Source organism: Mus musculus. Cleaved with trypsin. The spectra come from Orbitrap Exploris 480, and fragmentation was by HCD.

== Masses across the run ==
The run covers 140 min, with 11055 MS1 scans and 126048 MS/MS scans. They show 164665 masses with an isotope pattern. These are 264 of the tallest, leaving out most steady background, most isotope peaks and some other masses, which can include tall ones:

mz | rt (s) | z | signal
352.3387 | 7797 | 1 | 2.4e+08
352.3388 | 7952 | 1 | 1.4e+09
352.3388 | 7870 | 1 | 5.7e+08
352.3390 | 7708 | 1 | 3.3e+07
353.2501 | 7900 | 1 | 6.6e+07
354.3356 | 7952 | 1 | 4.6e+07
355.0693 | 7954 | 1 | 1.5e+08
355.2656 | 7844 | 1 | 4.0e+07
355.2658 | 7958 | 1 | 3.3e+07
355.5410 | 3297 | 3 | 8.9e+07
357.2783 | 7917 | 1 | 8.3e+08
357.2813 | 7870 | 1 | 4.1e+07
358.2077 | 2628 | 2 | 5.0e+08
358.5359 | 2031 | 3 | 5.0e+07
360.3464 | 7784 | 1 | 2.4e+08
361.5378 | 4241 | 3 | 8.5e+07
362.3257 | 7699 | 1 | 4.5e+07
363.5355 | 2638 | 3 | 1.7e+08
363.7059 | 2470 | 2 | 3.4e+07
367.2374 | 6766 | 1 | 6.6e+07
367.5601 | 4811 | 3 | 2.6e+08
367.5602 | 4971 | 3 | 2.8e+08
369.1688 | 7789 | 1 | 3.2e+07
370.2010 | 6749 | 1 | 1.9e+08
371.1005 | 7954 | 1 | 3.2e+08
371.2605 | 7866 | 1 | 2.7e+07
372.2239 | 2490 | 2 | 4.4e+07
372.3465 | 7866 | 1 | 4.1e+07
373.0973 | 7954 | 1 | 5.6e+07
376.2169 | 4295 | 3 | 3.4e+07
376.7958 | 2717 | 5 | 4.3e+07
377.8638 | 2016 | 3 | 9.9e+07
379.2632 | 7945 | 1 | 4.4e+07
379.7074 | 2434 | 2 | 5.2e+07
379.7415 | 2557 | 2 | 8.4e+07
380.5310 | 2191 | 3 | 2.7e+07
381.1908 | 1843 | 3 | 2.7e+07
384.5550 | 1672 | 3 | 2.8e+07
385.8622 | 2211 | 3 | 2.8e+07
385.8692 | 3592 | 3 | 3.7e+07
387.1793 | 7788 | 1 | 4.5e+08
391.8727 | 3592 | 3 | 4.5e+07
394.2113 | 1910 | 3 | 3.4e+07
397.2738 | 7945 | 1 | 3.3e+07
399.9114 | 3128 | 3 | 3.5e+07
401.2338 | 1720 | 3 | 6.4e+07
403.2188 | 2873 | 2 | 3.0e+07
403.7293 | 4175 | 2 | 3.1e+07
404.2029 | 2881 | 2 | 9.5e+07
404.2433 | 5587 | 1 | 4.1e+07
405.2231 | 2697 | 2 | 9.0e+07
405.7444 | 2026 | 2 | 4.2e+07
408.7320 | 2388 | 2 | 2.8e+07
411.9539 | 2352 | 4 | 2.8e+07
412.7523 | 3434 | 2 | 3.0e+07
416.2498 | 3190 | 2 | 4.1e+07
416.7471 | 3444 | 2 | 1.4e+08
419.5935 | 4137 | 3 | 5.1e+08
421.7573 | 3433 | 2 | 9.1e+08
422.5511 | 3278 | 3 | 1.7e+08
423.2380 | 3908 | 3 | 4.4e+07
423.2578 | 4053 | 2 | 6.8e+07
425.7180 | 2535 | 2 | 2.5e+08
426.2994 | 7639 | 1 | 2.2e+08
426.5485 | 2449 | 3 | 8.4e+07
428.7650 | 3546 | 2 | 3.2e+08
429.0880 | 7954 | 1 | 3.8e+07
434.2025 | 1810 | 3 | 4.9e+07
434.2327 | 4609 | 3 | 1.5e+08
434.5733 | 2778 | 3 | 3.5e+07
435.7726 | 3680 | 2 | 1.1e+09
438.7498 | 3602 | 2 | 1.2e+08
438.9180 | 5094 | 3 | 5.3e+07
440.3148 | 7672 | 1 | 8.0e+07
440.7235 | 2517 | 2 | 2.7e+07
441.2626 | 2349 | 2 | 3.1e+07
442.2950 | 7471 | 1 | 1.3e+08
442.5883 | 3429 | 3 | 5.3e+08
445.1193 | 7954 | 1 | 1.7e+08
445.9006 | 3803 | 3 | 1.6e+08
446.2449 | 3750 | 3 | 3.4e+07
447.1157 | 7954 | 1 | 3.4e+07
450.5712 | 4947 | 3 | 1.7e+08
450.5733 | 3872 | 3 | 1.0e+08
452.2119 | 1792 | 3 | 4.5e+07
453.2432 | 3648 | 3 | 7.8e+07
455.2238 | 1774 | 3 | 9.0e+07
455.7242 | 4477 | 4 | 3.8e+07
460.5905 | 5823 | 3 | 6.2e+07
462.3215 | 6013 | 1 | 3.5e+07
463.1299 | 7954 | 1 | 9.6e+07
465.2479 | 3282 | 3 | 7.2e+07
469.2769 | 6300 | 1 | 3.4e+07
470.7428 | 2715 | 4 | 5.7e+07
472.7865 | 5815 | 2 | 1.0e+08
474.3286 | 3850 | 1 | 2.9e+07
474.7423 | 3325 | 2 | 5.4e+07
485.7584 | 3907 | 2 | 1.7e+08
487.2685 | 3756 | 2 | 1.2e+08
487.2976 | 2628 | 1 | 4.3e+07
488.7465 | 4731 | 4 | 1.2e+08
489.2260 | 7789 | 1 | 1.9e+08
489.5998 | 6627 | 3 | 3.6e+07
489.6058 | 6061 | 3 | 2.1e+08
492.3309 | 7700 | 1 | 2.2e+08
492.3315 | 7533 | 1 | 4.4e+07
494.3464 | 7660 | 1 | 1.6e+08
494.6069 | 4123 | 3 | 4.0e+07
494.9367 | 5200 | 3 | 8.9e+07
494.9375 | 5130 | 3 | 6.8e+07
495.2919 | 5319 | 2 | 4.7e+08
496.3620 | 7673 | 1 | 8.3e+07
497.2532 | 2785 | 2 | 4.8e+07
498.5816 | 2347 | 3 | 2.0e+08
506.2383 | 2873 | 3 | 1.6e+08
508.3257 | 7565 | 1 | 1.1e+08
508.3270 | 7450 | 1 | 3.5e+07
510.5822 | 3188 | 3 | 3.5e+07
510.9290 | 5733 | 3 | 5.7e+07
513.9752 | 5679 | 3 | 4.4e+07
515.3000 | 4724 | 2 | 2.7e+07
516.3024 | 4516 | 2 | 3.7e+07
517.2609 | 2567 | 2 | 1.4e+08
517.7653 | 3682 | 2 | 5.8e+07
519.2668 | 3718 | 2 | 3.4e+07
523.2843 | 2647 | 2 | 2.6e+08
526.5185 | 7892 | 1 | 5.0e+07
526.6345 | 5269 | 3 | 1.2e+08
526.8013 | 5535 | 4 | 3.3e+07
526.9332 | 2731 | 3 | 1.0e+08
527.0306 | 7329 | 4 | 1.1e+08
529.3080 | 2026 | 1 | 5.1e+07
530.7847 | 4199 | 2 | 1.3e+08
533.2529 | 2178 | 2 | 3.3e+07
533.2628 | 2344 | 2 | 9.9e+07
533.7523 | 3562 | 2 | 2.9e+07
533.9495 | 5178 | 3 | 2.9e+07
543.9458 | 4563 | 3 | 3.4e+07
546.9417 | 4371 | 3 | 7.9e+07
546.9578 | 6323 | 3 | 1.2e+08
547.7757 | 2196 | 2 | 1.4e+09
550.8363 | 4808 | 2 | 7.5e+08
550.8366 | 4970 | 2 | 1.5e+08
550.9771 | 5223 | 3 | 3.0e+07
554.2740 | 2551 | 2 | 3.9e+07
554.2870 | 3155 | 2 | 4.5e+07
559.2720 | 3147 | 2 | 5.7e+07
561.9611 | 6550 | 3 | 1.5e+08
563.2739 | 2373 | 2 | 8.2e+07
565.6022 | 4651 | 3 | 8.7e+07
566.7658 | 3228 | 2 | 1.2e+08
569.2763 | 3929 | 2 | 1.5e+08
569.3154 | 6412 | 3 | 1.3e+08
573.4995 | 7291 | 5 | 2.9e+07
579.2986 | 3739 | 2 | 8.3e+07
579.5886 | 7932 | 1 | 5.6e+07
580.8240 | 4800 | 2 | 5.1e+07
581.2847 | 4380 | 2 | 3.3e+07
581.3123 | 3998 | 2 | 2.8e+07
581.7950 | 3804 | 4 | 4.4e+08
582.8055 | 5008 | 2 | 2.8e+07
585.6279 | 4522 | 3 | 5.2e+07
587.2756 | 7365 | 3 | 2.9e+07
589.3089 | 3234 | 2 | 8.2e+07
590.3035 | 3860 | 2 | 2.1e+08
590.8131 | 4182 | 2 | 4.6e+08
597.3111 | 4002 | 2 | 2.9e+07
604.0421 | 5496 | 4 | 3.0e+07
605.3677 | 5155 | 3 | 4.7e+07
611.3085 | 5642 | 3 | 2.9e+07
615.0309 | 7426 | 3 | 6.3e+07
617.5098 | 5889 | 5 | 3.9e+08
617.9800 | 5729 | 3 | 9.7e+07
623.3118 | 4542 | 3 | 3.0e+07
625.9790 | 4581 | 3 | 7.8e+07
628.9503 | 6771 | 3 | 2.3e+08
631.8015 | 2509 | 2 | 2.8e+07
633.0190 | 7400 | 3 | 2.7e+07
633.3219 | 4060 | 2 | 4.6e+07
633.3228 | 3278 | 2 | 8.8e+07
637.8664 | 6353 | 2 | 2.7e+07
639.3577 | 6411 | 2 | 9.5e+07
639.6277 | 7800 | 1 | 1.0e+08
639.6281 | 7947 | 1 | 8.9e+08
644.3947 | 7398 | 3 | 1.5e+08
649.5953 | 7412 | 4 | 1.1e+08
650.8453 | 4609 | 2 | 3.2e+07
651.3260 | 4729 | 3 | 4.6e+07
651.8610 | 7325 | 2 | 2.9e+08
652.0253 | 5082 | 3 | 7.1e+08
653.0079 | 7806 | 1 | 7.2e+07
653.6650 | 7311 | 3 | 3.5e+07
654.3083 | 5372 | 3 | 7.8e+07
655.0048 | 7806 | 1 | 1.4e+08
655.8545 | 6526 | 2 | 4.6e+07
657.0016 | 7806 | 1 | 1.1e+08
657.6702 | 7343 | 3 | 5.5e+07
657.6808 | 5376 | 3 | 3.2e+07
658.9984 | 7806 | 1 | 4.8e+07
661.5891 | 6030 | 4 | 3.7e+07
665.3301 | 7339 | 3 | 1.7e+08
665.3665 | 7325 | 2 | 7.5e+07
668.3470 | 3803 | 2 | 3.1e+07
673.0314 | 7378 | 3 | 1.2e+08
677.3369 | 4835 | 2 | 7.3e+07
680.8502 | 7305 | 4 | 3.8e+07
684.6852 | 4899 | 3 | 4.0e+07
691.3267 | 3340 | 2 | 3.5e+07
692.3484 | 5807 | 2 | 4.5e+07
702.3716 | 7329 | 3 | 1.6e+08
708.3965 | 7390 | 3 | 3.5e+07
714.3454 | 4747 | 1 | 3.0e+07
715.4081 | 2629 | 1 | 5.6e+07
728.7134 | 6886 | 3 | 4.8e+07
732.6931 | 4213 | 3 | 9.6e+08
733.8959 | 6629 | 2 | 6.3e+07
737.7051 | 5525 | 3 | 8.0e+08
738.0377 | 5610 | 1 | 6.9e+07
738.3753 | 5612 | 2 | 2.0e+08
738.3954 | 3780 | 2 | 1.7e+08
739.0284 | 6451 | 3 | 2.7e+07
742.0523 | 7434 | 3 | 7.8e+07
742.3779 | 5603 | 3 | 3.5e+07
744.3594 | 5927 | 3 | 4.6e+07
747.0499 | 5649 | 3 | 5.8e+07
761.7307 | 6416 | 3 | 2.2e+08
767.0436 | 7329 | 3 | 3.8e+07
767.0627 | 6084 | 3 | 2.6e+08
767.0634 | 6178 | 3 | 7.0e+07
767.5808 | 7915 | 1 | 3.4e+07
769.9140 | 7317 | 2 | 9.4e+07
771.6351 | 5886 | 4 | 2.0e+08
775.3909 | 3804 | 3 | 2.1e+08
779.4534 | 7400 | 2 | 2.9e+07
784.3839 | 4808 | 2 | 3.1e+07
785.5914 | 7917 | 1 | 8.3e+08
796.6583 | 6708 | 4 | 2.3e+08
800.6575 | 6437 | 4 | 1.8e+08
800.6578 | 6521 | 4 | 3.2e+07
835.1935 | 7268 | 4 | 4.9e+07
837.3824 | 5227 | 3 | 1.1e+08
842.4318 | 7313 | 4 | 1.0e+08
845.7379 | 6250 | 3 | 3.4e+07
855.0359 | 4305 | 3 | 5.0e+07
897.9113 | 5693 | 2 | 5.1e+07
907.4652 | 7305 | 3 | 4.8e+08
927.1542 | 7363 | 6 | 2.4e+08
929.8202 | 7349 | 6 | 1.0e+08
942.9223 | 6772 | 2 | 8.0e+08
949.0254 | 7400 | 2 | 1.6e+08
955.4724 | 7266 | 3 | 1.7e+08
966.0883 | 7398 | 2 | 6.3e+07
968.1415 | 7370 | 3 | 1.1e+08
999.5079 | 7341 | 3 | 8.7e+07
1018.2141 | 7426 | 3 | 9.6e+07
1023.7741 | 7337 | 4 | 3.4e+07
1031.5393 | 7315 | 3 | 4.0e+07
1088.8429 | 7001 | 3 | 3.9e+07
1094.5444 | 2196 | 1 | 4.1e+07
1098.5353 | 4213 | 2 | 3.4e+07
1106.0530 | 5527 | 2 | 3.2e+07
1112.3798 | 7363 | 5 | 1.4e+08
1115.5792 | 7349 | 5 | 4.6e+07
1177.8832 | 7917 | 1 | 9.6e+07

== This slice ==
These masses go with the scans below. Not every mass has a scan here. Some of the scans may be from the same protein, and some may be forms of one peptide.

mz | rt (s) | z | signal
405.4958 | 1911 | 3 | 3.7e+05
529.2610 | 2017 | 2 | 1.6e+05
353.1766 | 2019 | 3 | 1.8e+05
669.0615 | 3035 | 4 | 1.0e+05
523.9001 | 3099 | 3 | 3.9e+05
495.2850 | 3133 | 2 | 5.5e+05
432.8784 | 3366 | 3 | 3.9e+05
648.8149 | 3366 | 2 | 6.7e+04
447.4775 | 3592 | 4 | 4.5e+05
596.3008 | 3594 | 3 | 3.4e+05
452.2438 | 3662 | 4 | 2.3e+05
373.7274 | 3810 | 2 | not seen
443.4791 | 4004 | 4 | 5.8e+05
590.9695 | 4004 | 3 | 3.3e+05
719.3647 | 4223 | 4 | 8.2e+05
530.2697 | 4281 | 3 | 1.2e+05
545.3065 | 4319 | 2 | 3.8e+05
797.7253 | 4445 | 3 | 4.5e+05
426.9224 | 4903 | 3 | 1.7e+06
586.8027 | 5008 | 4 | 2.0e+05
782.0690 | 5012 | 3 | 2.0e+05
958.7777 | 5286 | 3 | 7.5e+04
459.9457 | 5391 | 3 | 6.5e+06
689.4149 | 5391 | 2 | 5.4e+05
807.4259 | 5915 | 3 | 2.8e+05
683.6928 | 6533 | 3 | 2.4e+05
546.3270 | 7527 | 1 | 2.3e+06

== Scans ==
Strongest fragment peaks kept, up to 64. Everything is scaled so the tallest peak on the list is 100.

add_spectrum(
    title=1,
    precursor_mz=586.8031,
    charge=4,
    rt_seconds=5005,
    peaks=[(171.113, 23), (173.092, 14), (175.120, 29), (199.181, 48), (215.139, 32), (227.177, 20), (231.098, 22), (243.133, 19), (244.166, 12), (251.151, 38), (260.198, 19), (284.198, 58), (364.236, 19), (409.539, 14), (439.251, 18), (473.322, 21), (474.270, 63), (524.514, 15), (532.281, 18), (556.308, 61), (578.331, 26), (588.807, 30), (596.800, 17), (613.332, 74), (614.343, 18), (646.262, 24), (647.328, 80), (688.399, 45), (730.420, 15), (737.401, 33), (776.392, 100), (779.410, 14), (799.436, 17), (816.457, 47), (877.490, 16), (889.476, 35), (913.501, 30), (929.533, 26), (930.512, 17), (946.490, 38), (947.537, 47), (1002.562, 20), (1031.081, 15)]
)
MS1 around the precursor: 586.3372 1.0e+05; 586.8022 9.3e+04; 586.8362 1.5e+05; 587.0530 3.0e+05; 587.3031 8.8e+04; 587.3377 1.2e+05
Match: LHLGSTQNSLTEADFQELGRK, probability 90%
Protein: Vacuolar protein sorting-associated protein 4B (Vps4b, P46467)
Assigned peaks:
b2+: 251.151
b3+: 364.236
y7++: 439.251
y4+: 473.322
y9++: 532.281
y10++: 596.800
y11++: 647.328
y6+: 730.420
b7+: 737.401
y7+: 877.490

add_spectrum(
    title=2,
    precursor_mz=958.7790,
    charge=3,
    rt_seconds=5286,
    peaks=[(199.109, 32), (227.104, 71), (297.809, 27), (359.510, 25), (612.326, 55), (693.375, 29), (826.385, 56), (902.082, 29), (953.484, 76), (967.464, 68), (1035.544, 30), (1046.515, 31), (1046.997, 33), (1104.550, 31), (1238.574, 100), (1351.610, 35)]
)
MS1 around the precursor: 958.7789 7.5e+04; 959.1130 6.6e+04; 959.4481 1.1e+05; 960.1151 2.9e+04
Match: ATPEPGDDGEPGRSGLELEPEEPPGWR, probability 60% or other, probability 40%
Protein: a variant or close relative of Rho guanine nucleotide exchange factor 1 (Arhgef1, Q61210), if the peptide is right
Assigned peaks:
internal TP: 199.109
internal PE: 227.104
y5+: 612.326
y17++: 953.484
y8+: 967.464
y19++: 1046.515
y23++: 1238.574
y25++: 1351.610

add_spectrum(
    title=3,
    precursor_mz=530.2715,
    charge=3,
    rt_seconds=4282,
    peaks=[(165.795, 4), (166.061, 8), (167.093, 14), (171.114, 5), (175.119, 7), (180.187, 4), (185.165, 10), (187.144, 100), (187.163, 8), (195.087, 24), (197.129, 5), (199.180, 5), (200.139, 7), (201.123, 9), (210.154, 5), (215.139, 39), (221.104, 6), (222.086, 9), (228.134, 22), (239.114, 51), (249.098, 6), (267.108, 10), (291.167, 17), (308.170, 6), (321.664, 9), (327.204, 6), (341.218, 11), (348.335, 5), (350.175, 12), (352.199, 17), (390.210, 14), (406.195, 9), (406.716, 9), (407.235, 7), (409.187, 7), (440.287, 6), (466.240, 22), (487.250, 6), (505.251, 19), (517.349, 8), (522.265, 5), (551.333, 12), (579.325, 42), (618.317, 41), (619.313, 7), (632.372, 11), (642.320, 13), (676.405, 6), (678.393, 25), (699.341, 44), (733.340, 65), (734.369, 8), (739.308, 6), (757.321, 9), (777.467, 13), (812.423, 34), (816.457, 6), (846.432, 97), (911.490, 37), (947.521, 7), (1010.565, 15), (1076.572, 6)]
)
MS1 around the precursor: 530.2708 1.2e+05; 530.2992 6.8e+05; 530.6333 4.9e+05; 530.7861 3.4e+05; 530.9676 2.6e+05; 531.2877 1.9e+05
Match: EHFVEDVTDTLKR, probability 98%
Protein: Arf-GAP with Rho-GAP domain, ANK repeat and PH domain-containing protein 3 (Arap3, Q8R5G7)
Assigned peaks:
y1+: 175.119
y3-NH3++: 200.139
a2+: 239.114
b2-H2O+: 249.098
b2+: 267.108
y4+: 517.349
y10-H2O++: 579.325
y5+: 632.372
b12-NH3++: 699.341
b6-H2O+: 739.308
b6+: 757.321
y8+: 947.521
y9+: 1076.572

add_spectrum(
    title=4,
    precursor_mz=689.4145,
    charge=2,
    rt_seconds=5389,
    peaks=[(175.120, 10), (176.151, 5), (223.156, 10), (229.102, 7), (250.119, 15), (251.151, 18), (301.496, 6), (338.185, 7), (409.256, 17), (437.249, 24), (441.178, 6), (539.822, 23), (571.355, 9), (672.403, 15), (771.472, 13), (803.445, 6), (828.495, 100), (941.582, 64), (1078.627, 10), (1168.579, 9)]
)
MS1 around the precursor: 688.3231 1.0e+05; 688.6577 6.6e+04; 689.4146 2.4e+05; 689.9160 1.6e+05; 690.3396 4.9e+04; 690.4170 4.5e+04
Match: VSLHLGVTPSVLR, probability 99%
Protein: Tripeptidyl-peptidase 1 (Tpp1, O89023)
Assigned peaks:
y1+: 175.120
internal LH-CO: 223.156
internal LH: 251.151
internal SLH: 338.185
a4+: 409.256
b4+: 437.249
y10++: 539.822
y5+: 571.355
y6+: 672.403
y7+: 771.472
y8+: 828.495
y9+: 941.582
y10+: 1078.627

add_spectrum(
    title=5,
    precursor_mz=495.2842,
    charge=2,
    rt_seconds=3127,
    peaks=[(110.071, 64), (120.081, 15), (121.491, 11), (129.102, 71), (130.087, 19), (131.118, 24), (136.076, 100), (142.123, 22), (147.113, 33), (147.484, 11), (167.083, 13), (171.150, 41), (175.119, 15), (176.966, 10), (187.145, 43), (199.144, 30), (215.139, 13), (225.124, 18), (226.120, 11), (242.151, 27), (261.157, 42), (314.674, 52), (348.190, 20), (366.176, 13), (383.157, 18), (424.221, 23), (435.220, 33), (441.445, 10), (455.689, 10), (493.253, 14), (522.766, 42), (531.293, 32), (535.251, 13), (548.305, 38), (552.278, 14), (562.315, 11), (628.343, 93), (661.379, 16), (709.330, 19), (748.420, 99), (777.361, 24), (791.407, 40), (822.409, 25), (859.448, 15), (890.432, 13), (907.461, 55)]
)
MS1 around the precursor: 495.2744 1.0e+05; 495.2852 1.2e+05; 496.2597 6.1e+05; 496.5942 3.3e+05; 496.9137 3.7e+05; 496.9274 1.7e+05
Match: IQSILSSGGK, probability 99%
Protein: Ganglioside GM2 activator (Gm2a, Q60648)
Assigned peaks:
y1-H2O+: 129.102
y1-NH3+: 130.087
y1+: 147.113
b2-NH3+: 225.124
b2+: 242.151
y3+: 261.157
y4+: 348.190
y5+: 435.220
y6+: 548.305
y8+: 748.420
y9-NH3+: 859.448
Likely co-fragmented peptide: LTDIHGNALQYNK, charge 3, m/z 496.26; its peaks: b2+ 215.139, y3+ 424.221, y4+ 552.278, b8+ 822.409, y8+ 907.461

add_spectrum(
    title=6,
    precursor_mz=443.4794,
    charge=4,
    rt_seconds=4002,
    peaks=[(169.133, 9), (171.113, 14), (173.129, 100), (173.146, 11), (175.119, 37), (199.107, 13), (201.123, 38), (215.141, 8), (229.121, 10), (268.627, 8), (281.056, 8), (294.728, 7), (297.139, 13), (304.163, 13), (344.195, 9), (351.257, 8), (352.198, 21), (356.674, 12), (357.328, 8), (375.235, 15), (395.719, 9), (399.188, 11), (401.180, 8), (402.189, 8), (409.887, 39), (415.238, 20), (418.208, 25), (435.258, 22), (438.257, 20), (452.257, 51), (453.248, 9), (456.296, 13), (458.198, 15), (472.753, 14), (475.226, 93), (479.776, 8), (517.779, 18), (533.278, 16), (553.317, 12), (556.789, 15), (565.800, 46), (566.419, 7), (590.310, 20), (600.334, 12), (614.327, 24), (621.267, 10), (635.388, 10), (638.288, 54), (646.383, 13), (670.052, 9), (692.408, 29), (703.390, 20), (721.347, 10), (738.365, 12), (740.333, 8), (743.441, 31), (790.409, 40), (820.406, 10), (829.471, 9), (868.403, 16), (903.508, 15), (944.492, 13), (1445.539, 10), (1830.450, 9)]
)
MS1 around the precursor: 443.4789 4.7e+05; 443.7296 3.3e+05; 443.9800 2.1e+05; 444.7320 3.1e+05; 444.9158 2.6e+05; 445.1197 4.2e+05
Match: SLITTHHLMVYGNER, probability 99%
Protein: Phosphatidylinositol-binding clathrin assembly protein (Picalm, Q7M6Y3)
Assigned peaks:
a2+: 173.129
y1+: 175.119
b2+: 201.123
internal IT: 215.141
y2+: 304.163
b7++: 395.719
y3-NH3+: 401.180
y3+: 418.208
b8++: 452.257
internal ITTH: 453.248
y4-NH3+: 458.198
y4+: 475.226
b9++: 517.779
y5-NH3+: 621.267
y5+: 638.288
b7+: 790.409
y7+: 868.403
b8+: 903.508

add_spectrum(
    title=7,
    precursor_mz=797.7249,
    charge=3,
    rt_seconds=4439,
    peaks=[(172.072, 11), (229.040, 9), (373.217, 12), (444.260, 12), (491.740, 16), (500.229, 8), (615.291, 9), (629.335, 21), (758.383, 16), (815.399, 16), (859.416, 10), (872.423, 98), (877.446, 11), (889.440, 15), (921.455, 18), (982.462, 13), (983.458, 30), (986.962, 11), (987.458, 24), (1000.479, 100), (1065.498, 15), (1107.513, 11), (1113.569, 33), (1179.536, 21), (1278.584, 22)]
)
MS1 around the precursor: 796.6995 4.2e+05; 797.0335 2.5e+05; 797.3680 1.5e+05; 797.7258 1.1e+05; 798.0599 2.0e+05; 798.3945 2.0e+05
Match: EEVKEVYMGNVIQGGEGQAPTR, probability 99%
Protein: Acetyl-CoA acetyltransferase, mitochondrial (Acat1, Q8QZT1)
Assigned peaks:
internal GN: 172.072
y3+: 373.217
y4+: 444.260
y10-H2O++: 491.740
b5+: 615.291
y6+: 629.335
y7+: 758.383
y8+: 815.399
b7-H2O+: 859.416
y9+: 872.423
b7+: 877.446
y10-H2O+: 982.462
y10-NH3+: 983.458
y10+: 1000.479
b9+: 1065.498
y11+: 1113.569
b10+: 1179.536
b11+: 1278.584

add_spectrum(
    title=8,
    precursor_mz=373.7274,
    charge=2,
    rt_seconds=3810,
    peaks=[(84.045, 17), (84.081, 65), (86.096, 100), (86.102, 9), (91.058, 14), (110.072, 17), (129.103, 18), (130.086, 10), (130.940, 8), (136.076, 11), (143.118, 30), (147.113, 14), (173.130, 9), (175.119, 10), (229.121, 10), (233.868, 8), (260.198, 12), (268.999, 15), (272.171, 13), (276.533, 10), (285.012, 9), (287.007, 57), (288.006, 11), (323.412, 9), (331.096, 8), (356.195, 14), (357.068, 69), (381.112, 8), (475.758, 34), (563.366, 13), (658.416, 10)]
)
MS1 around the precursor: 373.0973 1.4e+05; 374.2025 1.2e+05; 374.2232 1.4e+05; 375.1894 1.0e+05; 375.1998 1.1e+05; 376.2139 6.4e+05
Match: unknown

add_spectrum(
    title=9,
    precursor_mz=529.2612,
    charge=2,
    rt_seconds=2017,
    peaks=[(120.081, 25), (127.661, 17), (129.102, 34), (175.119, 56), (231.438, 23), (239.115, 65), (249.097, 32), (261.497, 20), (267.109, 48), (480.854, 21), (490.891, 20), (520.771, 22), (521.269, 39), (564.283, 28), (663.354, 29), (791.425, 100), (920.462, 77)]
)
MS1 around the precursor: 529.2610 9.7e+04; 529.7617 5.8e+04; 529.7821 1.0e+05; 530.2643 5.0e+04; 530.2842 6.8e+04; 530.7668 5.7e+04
Match: HEQVGNFAR, probability 99%
Protein: Elongin-A (Eloa, Q8CB77)
Assigned peaks:
imm F: 120.081
y1+: 175.119
a2+: 239.115
b2-H2O+: 249.097
b2+: 267.109
y5+: 564.283
y6+: 663.354
y7+: 791.425
y8+: 920.462

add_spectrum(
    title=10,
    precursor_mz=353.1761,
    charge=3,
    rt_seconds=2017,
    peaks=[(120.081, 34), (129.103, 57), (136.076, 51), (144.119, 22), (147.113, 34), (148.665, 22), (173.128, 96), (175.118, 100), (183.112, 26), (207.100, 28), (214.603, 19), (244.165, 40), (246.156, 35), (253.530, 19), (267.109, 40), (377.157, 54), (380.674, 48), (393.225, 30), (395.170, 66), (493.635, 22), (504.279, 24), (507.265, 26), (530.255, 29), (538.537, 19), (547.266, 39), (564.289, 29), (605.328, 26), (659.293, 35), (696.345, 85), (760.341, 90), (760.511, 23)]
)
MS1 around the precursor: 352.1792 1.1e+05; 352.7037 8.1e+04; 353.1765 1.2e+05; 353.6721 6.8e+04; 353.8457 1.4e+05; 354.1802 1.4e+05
The same neutral mass as scan 9, at another charge and at about the same time. The peaks in common include that scan's b2+, y1+ and y5+.
Match: HEQVGNFAR, probability 99%
Protein: Elongin-A (Eloa, Q8CB77)
Assigned peaks:
imm F: 120.081
y1+: 175.118
y2+: 246.156
b2+: 267.109
b3-H2O+: 377.157
y3+: 393.225
b3+: 395.170
y4+: 507.265
y5-NH3+: 547.266
y5+: 564.289

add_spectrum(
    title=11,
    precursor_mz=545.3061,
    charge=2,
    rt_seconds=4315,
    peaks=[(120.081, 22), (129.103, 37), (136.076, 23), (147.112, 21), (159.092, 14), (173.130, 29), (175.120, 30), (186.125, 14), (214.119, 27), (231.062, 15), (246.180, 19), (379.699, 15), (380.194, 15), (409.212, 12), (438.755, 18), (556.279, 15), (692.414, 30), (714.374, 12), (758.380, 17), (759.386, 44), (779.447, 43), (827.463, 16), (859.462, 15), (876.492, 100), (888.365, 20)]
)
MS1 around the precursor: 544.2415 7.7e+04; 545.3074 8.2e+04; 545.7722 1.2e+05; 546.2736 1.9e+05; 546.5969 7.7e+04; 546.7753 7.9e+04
Match: VNPSGTVLFR, probability 99%
Protein: Alpha-galactosidase A (Gla, P51569)
Assigned peaks:
imm F: 120.081
y1+: 175.120
a2+: 186.125
b2+: 214.119
b4-H2O+: 380.194
y8++: 438.755
b6+: 556.279
y6+: 692.414
y7+: 779.447
y8-NH3+: 859.462
y8+: 876.492

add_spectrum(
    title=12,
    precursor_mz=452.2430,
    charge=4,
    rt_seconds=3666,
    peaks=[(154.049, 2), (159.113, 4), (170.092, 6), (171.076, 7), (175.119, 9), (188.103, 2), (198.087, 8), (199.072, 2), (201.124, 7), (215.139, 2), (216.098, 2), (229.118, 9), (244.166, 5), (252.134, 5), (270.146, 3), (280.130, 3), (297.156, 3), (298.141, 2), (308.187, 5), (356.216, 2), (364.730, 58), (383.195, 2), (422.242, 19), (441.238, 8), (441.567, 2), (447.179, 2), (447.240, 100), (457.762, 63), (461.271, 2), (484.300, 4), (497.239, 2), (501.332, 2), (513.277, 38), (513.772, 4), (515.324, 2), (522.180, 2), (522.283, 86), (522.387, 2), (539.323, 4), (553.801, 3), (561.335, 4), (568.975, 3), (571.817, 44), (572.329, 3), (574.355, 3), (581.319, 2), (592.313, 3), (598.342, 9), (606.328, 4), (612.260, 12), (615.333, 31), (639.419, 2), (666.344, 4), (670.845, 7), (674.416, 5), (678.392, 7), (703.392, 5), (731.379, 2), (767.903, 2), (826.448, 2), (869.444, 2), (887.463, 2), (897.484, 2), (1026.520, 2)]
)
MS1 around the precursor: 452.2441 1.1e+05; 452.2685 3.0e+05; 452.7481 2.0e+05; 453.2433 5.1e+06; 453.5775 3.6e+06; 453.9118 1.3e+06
Match: SVVDLPNSAPDITGHKR, probability 80% or other, probability 20%
Protein: Isoform 4 of Neuroplastin (Nptn, P97300-4), if the peptide is right
Assigned peaks:
a2+: 159.113
y1+: 175.119
y6++: 356.216
b4-H2O+: 383.195
y5-NH3+: 581.319
y5+: 598.342
y7+: 826.448

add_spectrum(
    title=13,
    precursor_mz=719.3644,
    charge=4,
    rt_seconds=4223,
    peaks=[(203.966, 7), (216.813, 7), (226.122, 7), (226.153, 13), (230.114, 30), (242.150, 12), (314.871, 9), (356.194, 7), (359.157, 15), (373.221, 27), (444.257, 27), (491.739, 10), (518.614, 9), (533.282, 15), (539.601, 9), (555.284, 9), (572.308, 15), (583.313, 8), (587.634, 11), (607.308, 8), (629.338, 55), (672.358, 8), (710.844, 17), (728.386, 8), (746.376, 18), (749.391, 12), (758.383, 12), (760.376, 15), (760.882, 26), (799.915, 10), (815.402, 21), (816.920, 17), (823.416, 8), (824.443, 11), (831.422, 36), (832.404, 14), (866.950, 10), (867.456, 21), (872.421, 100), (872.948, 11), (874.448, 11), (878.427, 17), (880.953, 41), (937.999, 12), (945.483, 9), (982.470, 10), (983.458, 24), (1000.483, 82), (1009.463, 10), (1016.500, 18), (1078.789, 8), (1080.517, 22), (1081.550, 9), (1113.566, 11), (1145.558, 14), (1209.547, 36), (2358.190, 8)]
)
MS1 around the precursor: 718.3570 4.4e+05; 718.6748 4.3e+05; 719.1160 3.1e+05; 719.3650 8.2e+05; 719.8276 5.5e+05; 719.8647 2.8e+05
Match: AGIPKEEVKEVYM[+15.9949]GNVIQGGEGQAPTR via the M+1 peak, probability 90%
Protein: Acetyl-CoA acetyltransferase, mitochondrial (Acat1, Q8QZT1)
Assigned peaks:
internal PK: 226.153
b3+: 242.150
y3-NH3+: 356.194
y3+: 373.221
y4+: 444.257
y10-H2O++: 491.739
y5-NH3+: 555.284
y5+: 572.308
internal PKEEV: 583.313
b16+++: 587.634
y6+: 629.338
b12++: 672.358
y7+: 758.383
y8+: 815.402
b8+: 824.443
b15++: 831.422
y9+: 872.421
b16++: 880.953
y10-H2O+: 982.470
y10-NH3+: 983.458
y10+: 1000.483
y19-H2O++: 1016.500
y11+: 1113.566

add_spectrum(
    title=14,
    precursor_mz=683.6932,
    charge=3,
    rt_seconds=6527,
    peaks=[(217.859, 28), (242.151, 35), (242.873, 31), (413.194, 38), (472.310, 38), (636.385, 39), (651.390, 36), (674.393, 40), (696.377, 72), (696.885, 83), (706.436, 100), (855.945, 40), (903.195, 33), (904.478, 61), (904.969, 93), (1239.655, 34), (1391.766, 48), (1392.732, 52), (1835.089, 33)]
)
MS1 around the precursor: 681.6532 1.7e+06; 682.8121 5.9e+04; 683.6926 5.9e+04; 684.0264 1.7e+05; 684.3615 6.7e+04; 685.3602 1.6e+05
Match: LQPFGDPSDLKEAVTYIR, probability 60% or other, probability 40%
Protein: Protein ABHD15 (Abhd15, Q5F2F2), if the peptide is right
Assigned peaks:
b2+: 242.151
y5+: 651.390
y12++: 696.377
y12++ isotope: 696.885
y15++: 855.945
y16++: 904.478
y12+: 1391.766

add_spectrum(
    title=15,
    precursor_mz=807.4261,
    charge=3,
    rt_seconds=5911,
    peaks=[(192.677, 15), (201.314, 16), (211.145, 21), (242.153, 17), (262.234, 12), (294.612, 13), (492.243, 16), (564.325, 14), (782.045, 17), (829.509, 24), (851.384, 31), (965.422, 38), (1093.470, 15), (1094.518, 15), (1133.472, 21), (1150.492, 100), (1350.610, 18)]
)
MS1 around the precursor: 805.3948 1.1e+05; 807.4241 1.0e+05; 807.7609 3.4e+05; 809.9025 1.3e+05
Match: LTKYPLLLQSIGQNTEESTER, probability 90%
Protein: Rho guanine nucleotide exchange factor 1 (Arhgef1, Q61210)
Assigned peaks:
internal PL: 211.145
y4+: 492.243
b7+: 829.509
y7+: 851.384
y8+: 965.422
y9+: 1093.470
y10-NH3+: 1133.472
y10+: 1150.492
y12+: 1350.610

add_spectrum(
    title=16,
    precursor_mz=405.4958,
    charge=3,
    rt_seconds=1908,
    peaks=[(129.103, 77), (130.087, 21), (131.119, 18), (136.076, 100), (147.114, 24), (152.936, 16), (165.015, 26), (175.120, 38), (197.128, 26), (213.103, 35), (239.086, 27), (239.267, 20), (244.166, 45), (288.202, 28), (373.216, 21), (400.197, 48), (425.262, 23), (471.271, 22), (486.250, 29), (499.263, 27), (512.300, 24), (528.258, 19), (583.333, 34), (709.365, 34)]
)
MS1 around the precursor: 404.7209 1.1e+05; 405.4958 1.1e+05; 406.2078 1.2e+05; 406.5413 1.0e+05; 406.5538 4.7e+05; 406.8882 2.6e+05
Match: not identified

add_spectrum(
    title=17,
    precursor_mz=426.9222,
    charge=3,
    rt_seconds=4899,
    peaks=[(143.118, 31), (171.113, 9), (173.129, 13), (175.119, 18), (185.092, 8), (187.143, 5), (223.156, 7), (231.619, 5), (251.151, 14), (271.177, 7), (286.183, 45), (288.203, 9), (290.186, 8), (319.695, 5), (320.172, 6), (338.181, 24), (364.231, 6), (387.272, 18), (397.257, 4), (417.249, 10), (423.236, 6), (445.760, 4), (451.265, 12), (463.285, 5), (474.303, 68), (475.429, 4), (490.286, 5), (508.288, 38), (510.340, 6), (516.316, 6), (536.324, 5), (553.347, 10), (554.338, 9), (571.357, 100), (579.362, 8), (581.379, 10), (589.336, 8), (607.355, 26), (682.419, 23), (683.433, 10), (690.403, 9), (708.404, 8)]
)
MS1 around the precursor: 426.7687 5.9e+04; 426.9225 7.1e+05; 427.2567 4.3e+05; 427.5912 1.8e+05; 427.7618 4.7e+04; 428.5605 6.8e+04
Against scan 4, the neutral mass is about 99.07 Da lighter. The peaks in common include that scan's y1+ and y5+. Moved by the same mass: scan 4's b4+ to 338.181 (b3+ here).
Match: SLHLGVTPSVLR, probability 99%
Protein: Tripeptidyl-peptidase 1 (Tpp1, O89023)
Assigned peaks:
internal LG-CO: 143.118
internal LG: 171.113
a2+: 173.129
y1+: 175.119
internal PS: 185.092
internal LH-CO: 223.156
internal LH: 251.151
y2-NH3+: 271.177
y5++: 286.183
y2+: 288.203
b3-H2O+: 320.172
b3+: 338.181
internal LHL: 364.231
y3+: 387.272
b4+: 451.265
y4+: 474.303
b5+: 508.288
y5-H2O+: 553.347
y5+: 571.357
a6+: 579.362
b6+: 607.355
b7+: 708.404

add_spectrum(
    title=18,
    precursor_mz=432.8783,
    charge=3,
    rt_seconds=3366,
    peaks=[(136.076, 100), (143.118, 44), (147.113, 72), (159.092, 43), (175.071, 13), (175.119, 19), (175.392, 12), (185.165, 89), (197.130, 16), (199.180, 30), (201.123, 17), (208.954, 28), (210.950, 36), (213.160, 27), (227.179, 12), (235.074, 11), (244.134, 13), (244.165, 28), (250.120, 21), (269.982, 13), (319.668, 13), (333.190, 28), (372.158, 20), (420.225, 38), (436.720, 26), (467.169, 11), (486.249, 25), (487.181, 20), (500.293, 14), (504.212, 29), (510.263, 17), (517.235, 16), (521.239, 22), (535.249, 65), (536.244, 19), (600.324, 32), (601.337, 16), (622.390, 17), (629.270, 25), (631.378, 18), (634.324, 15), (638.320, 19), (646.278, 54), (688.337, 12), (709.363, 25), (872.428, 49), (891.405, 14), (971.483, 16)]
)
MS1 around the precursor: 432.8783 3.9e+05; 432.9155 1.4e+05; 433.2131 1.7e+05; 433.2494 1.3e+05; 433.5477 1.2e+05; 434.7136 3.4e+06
Match: NYKDIQDSWK, probability 99%
Protein: Alpha-N-acetylgalactosaminidase (Naga, Q9QWR8)
Assigned peaks:
imm Y: 136.076
y1+: 147.113
imm W: 159.092
a2+: 250.120
y2+: 333.190
y3+: 420.225
b4-NH3+: 504.212
y8++: 510.263
y4-H2O+: 517.235
b4+: 521.239
y4+: 535.249
b5+: 634.324
y5-NH3+: 646.278
y7+: 891.405

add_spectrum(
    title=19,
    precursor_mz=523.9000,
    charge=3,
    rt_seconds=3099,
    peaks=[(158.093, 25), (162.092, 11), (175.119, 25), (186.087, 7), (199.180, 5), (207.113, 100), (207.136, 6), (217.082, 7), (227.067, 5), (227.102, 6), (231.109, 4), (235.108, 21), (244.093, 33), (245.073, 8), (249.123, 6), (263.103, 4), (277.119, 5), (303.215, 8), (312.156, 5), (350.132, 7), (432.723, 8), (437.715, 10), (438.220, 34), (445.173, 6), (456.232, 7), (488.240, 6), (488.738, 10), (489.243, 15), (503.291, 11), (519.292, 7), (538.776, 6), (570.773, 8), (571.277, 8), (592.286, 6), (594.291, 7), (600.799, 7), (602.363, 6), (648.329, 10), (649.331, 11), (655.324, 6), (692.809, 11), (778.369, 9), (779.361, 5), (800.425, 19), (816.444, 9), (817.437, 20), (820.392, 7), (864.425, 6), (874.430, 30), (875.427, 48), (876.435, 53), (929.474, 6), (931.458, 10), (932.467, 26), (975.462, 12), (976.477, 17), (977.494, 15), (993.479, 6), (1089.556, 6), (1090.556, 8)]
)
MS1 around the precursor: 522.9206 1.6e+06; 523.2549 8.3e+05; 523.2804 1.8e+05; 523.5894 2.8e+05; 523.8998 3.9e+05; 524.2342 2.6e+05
Match: NADEFEDM[+15.9949]VAEKR, probability 99%
Protein: Large ribosomal subunit protein uL16 (Rpl10, Q6ZWV3)
Assigned peaks:
a2+: 158.093
y1+: 175.119
b2+: 186.087
y2+: 303.215
y4+: 503.291
y9-CH4SO++: 538.776
y9++: 570.773
y9++ isotope: 571.277
y5+: 602.363
y11++: 692.809
y7-CH4SO+: 800.425
y7+: 864.425
y8-CH4SO+: 929.474
y8-H2O+: 975.462
y8+: 993.479

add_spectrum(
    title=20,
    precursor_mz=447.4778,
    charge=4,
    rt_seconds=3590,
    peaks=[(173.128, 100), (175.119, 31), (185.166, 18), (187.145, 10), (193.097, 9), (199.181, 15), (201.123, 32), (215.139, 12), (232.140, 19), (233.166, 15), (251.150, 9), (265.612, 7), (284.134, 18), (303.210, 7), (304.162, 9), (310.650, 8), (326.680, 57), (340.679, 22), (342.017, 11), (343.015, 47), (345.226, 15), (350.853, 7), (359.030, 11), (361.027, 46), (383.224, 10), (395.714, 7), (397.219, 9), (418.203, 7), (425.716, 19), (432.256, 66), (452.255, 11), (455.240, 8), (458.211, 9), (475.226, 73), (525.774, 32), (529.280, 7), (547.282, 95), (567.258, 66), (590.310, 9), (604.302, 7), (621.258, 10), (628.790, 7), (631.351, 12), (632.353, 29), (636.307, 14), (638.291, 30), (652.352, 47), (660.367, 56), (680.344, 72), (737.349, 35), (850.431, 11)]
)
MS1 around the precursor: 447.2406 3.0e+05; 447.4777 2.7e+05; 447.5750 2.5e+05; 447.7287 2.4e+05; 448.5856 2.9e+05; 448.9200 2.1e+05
Against scan 6, the neutral mass is about 15.99 Da heavier. Recurring here: that scan's b2+, b7++, b8++, y1+, y2+, y3+, y4+ and y5+. Shifted by that mass, divided by the ion's charge: that scan's b9++ to 525.774.
Match: SLITTHHLM[+15.9949]VYGNER, probability 99%
Protein: Phosphatidylinositol-binding clathrin assembly protein (Picalm, Q7M6Y3)
Assigned peaks:
a2+: 173.128
y1+: 175.119
b2+: 201.123
y2+: 304.162
b9+++: 350.853
b7++: 395.714
y3+: 418.203
b8++: 452.255
y11+++: 458.211
y4+: 475.226
b9++: 525.774
y10-CH4SO++: 604.302
y5-NH3+: 621.258
y10++: 636.307
y5+: 638.291
y6+: 737.349
y14++: 850.431

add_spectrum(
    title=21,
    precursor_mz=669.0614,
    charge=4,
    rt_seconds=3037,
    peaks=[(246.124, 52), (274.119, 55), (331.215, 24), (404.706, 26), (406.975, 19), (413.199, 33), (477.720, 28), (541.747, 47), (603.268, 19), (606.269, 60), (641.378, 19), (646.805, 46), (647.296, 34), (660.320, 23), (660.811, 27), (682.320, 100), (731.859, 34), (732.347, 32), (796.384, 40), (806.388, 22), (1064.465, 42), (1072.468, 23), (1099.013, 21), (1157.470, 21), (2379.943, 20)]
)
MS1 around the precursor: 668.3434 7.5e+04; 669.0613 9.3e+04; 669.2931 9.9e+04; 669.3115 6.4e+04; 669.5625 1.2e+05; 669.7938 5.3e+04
Match: TSVRDHEEQEVASGGPADQFSDRR, probability 90%
Protein: Protein ABHD15 (Abhd15, Q5F2F2)
Assigned peaks:
y2+: 331.215
y6++: 404.706
b7++: 413.199
b8++: 477.720
b9++: 541.747
b10++: 606.269
y12++: 646.805
b11-NH3++: 647.296
y13++: 682.320
y14++: 731.859
y15++: 796.384
b9-H2O+: 1064.465

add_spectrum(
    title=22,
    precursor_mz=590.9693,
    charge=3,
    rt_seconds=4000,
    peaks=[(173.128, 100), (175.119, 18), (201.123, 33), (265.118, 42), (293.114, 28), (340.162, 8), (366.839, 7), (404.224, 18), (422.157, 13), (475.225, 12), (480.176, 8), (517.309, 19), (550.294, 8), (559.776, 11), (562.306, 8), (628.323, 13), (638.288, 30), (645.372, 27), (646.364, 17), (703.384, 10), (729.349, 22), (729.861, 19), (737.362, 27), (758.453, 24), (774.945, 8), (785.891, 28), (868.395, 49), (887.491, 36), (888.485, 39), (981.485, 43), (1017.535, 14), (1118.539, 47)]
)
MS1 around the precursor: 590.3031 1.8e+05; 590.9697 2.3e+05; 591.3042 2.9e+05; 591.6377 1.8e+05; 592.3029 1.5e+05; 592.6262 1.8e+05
Same neutral mass as scan 6, at another charge and at about the same time. Recurring here: that scan's b2+, y1+, y4+, y5+ and y7+.
Match: SLITTHHLMVYGNER, probability 99%
Protein: Phosphatidylinositol-binding clathrin assembly protein (Picalm, Q7M6Y3)
Assigned peaks:
a2+: 173.128
y1+: 175.119
b2+: 201.123
internal TTH: 340.162
y4+: 475.225
y9++: 559.776
y5+: 638.288
y12++: 729.349
y6+: 737.362
y13++: 785.891
y7+: 868.395
y8+: 981.485
y9+: 1118.539

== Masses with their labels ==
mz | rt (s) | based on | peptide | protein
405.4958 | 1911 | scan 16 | no label | -
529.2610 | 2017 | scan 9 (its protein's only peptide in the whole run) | HEQVGNFAR | Eloa (rests on one peptide)
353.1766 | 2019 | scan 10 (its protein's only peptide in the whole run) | HEQVGNFAR | Eloa (rests on one peptide)
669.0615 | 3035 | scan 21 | TSVRDHEEQEVASGGPADQFSDRR | Abhd15
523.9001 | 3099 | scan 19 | NADEFEDM[+15.9949]VAEKR | Rpl10
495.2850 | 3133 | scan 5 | IQSILSSGGK | Gm2a
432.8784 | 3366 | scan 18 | NYKDIQDSWK | Naga
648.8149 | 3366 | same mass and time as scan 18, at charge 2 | NYKDIQDSWK | Naga
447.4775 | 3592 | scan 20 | SLITTHHLM[+15.9949]VYGNER | Picalm
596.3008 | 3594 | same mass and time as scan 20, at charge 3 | SLITTHHLM[+15.9949]VYGNER | Picalm
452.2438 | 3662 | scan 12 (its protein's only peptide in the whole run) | SVVDLPNSAPDITGHKR (uncertain) | Nptn, if the peptide is right (rests on one peptide)
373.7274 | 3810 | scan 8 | no label | -
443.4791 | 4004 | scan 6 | SLITTHHLMVYGNER | Picalm
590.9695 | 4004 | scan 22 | SLITTHHLMVYGNER | Picalm
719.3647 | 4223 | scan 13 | AGIPKEEVKEVYM[+15.9949]GNVIQGGEGQAPTR via the M+1 peak | Acat1
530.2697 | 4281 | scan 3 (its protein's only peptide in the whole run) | EHFVEDVTDTLKR | Arap3 (rests on one peptide)
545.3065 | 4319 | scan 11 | VNPSGTVLFR | Gla
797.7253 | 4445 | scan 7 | EEVKEVYMGNVIQGGEGQAPTR | Acat1
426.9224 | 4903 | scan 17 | SLHLGVTPSVLR | Tpp1
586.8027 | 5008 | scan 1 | LHLGSTQNSLTEADFQELGRK | Vps4b
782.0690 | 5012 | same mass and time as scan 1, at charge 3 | LHLGSTQNSLTEADFQELGRK | Vps4b
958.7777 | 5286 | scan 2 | ATPEPGDDGEPGRSGLELEPEEPPGWR (uncertain) | a variant or close relative of Arhgef1, if the peptide is right
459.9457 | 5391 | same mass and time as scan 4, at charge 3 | VSLHLGVTPSVLR | Tpp1
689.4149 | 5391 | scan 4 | VSLHLGVTPSVLR | Tpp1
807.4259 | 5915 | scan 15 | LTKYPLLLQSIGQNTEESTER | Arhgef1
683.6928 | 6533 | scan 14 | LQPFGDPSDLKEAVTYIR (uncertain) | Abhd15, if the peptide is right
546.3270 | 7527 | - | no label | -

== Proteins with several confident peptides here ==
- Scans 4 and 17: 2 peptides of Tripeptidyl-peptidase 1 (Tpp1, O89023). These scans cover residues 193-205 of its 562 residues.
- Scans 7 and 13: 2 peptides of Acetyl-CoA acetyltransferase, mitochondrial (Acat1, Q8QZT1). These scans cover residues 76-102 of its 424 residues.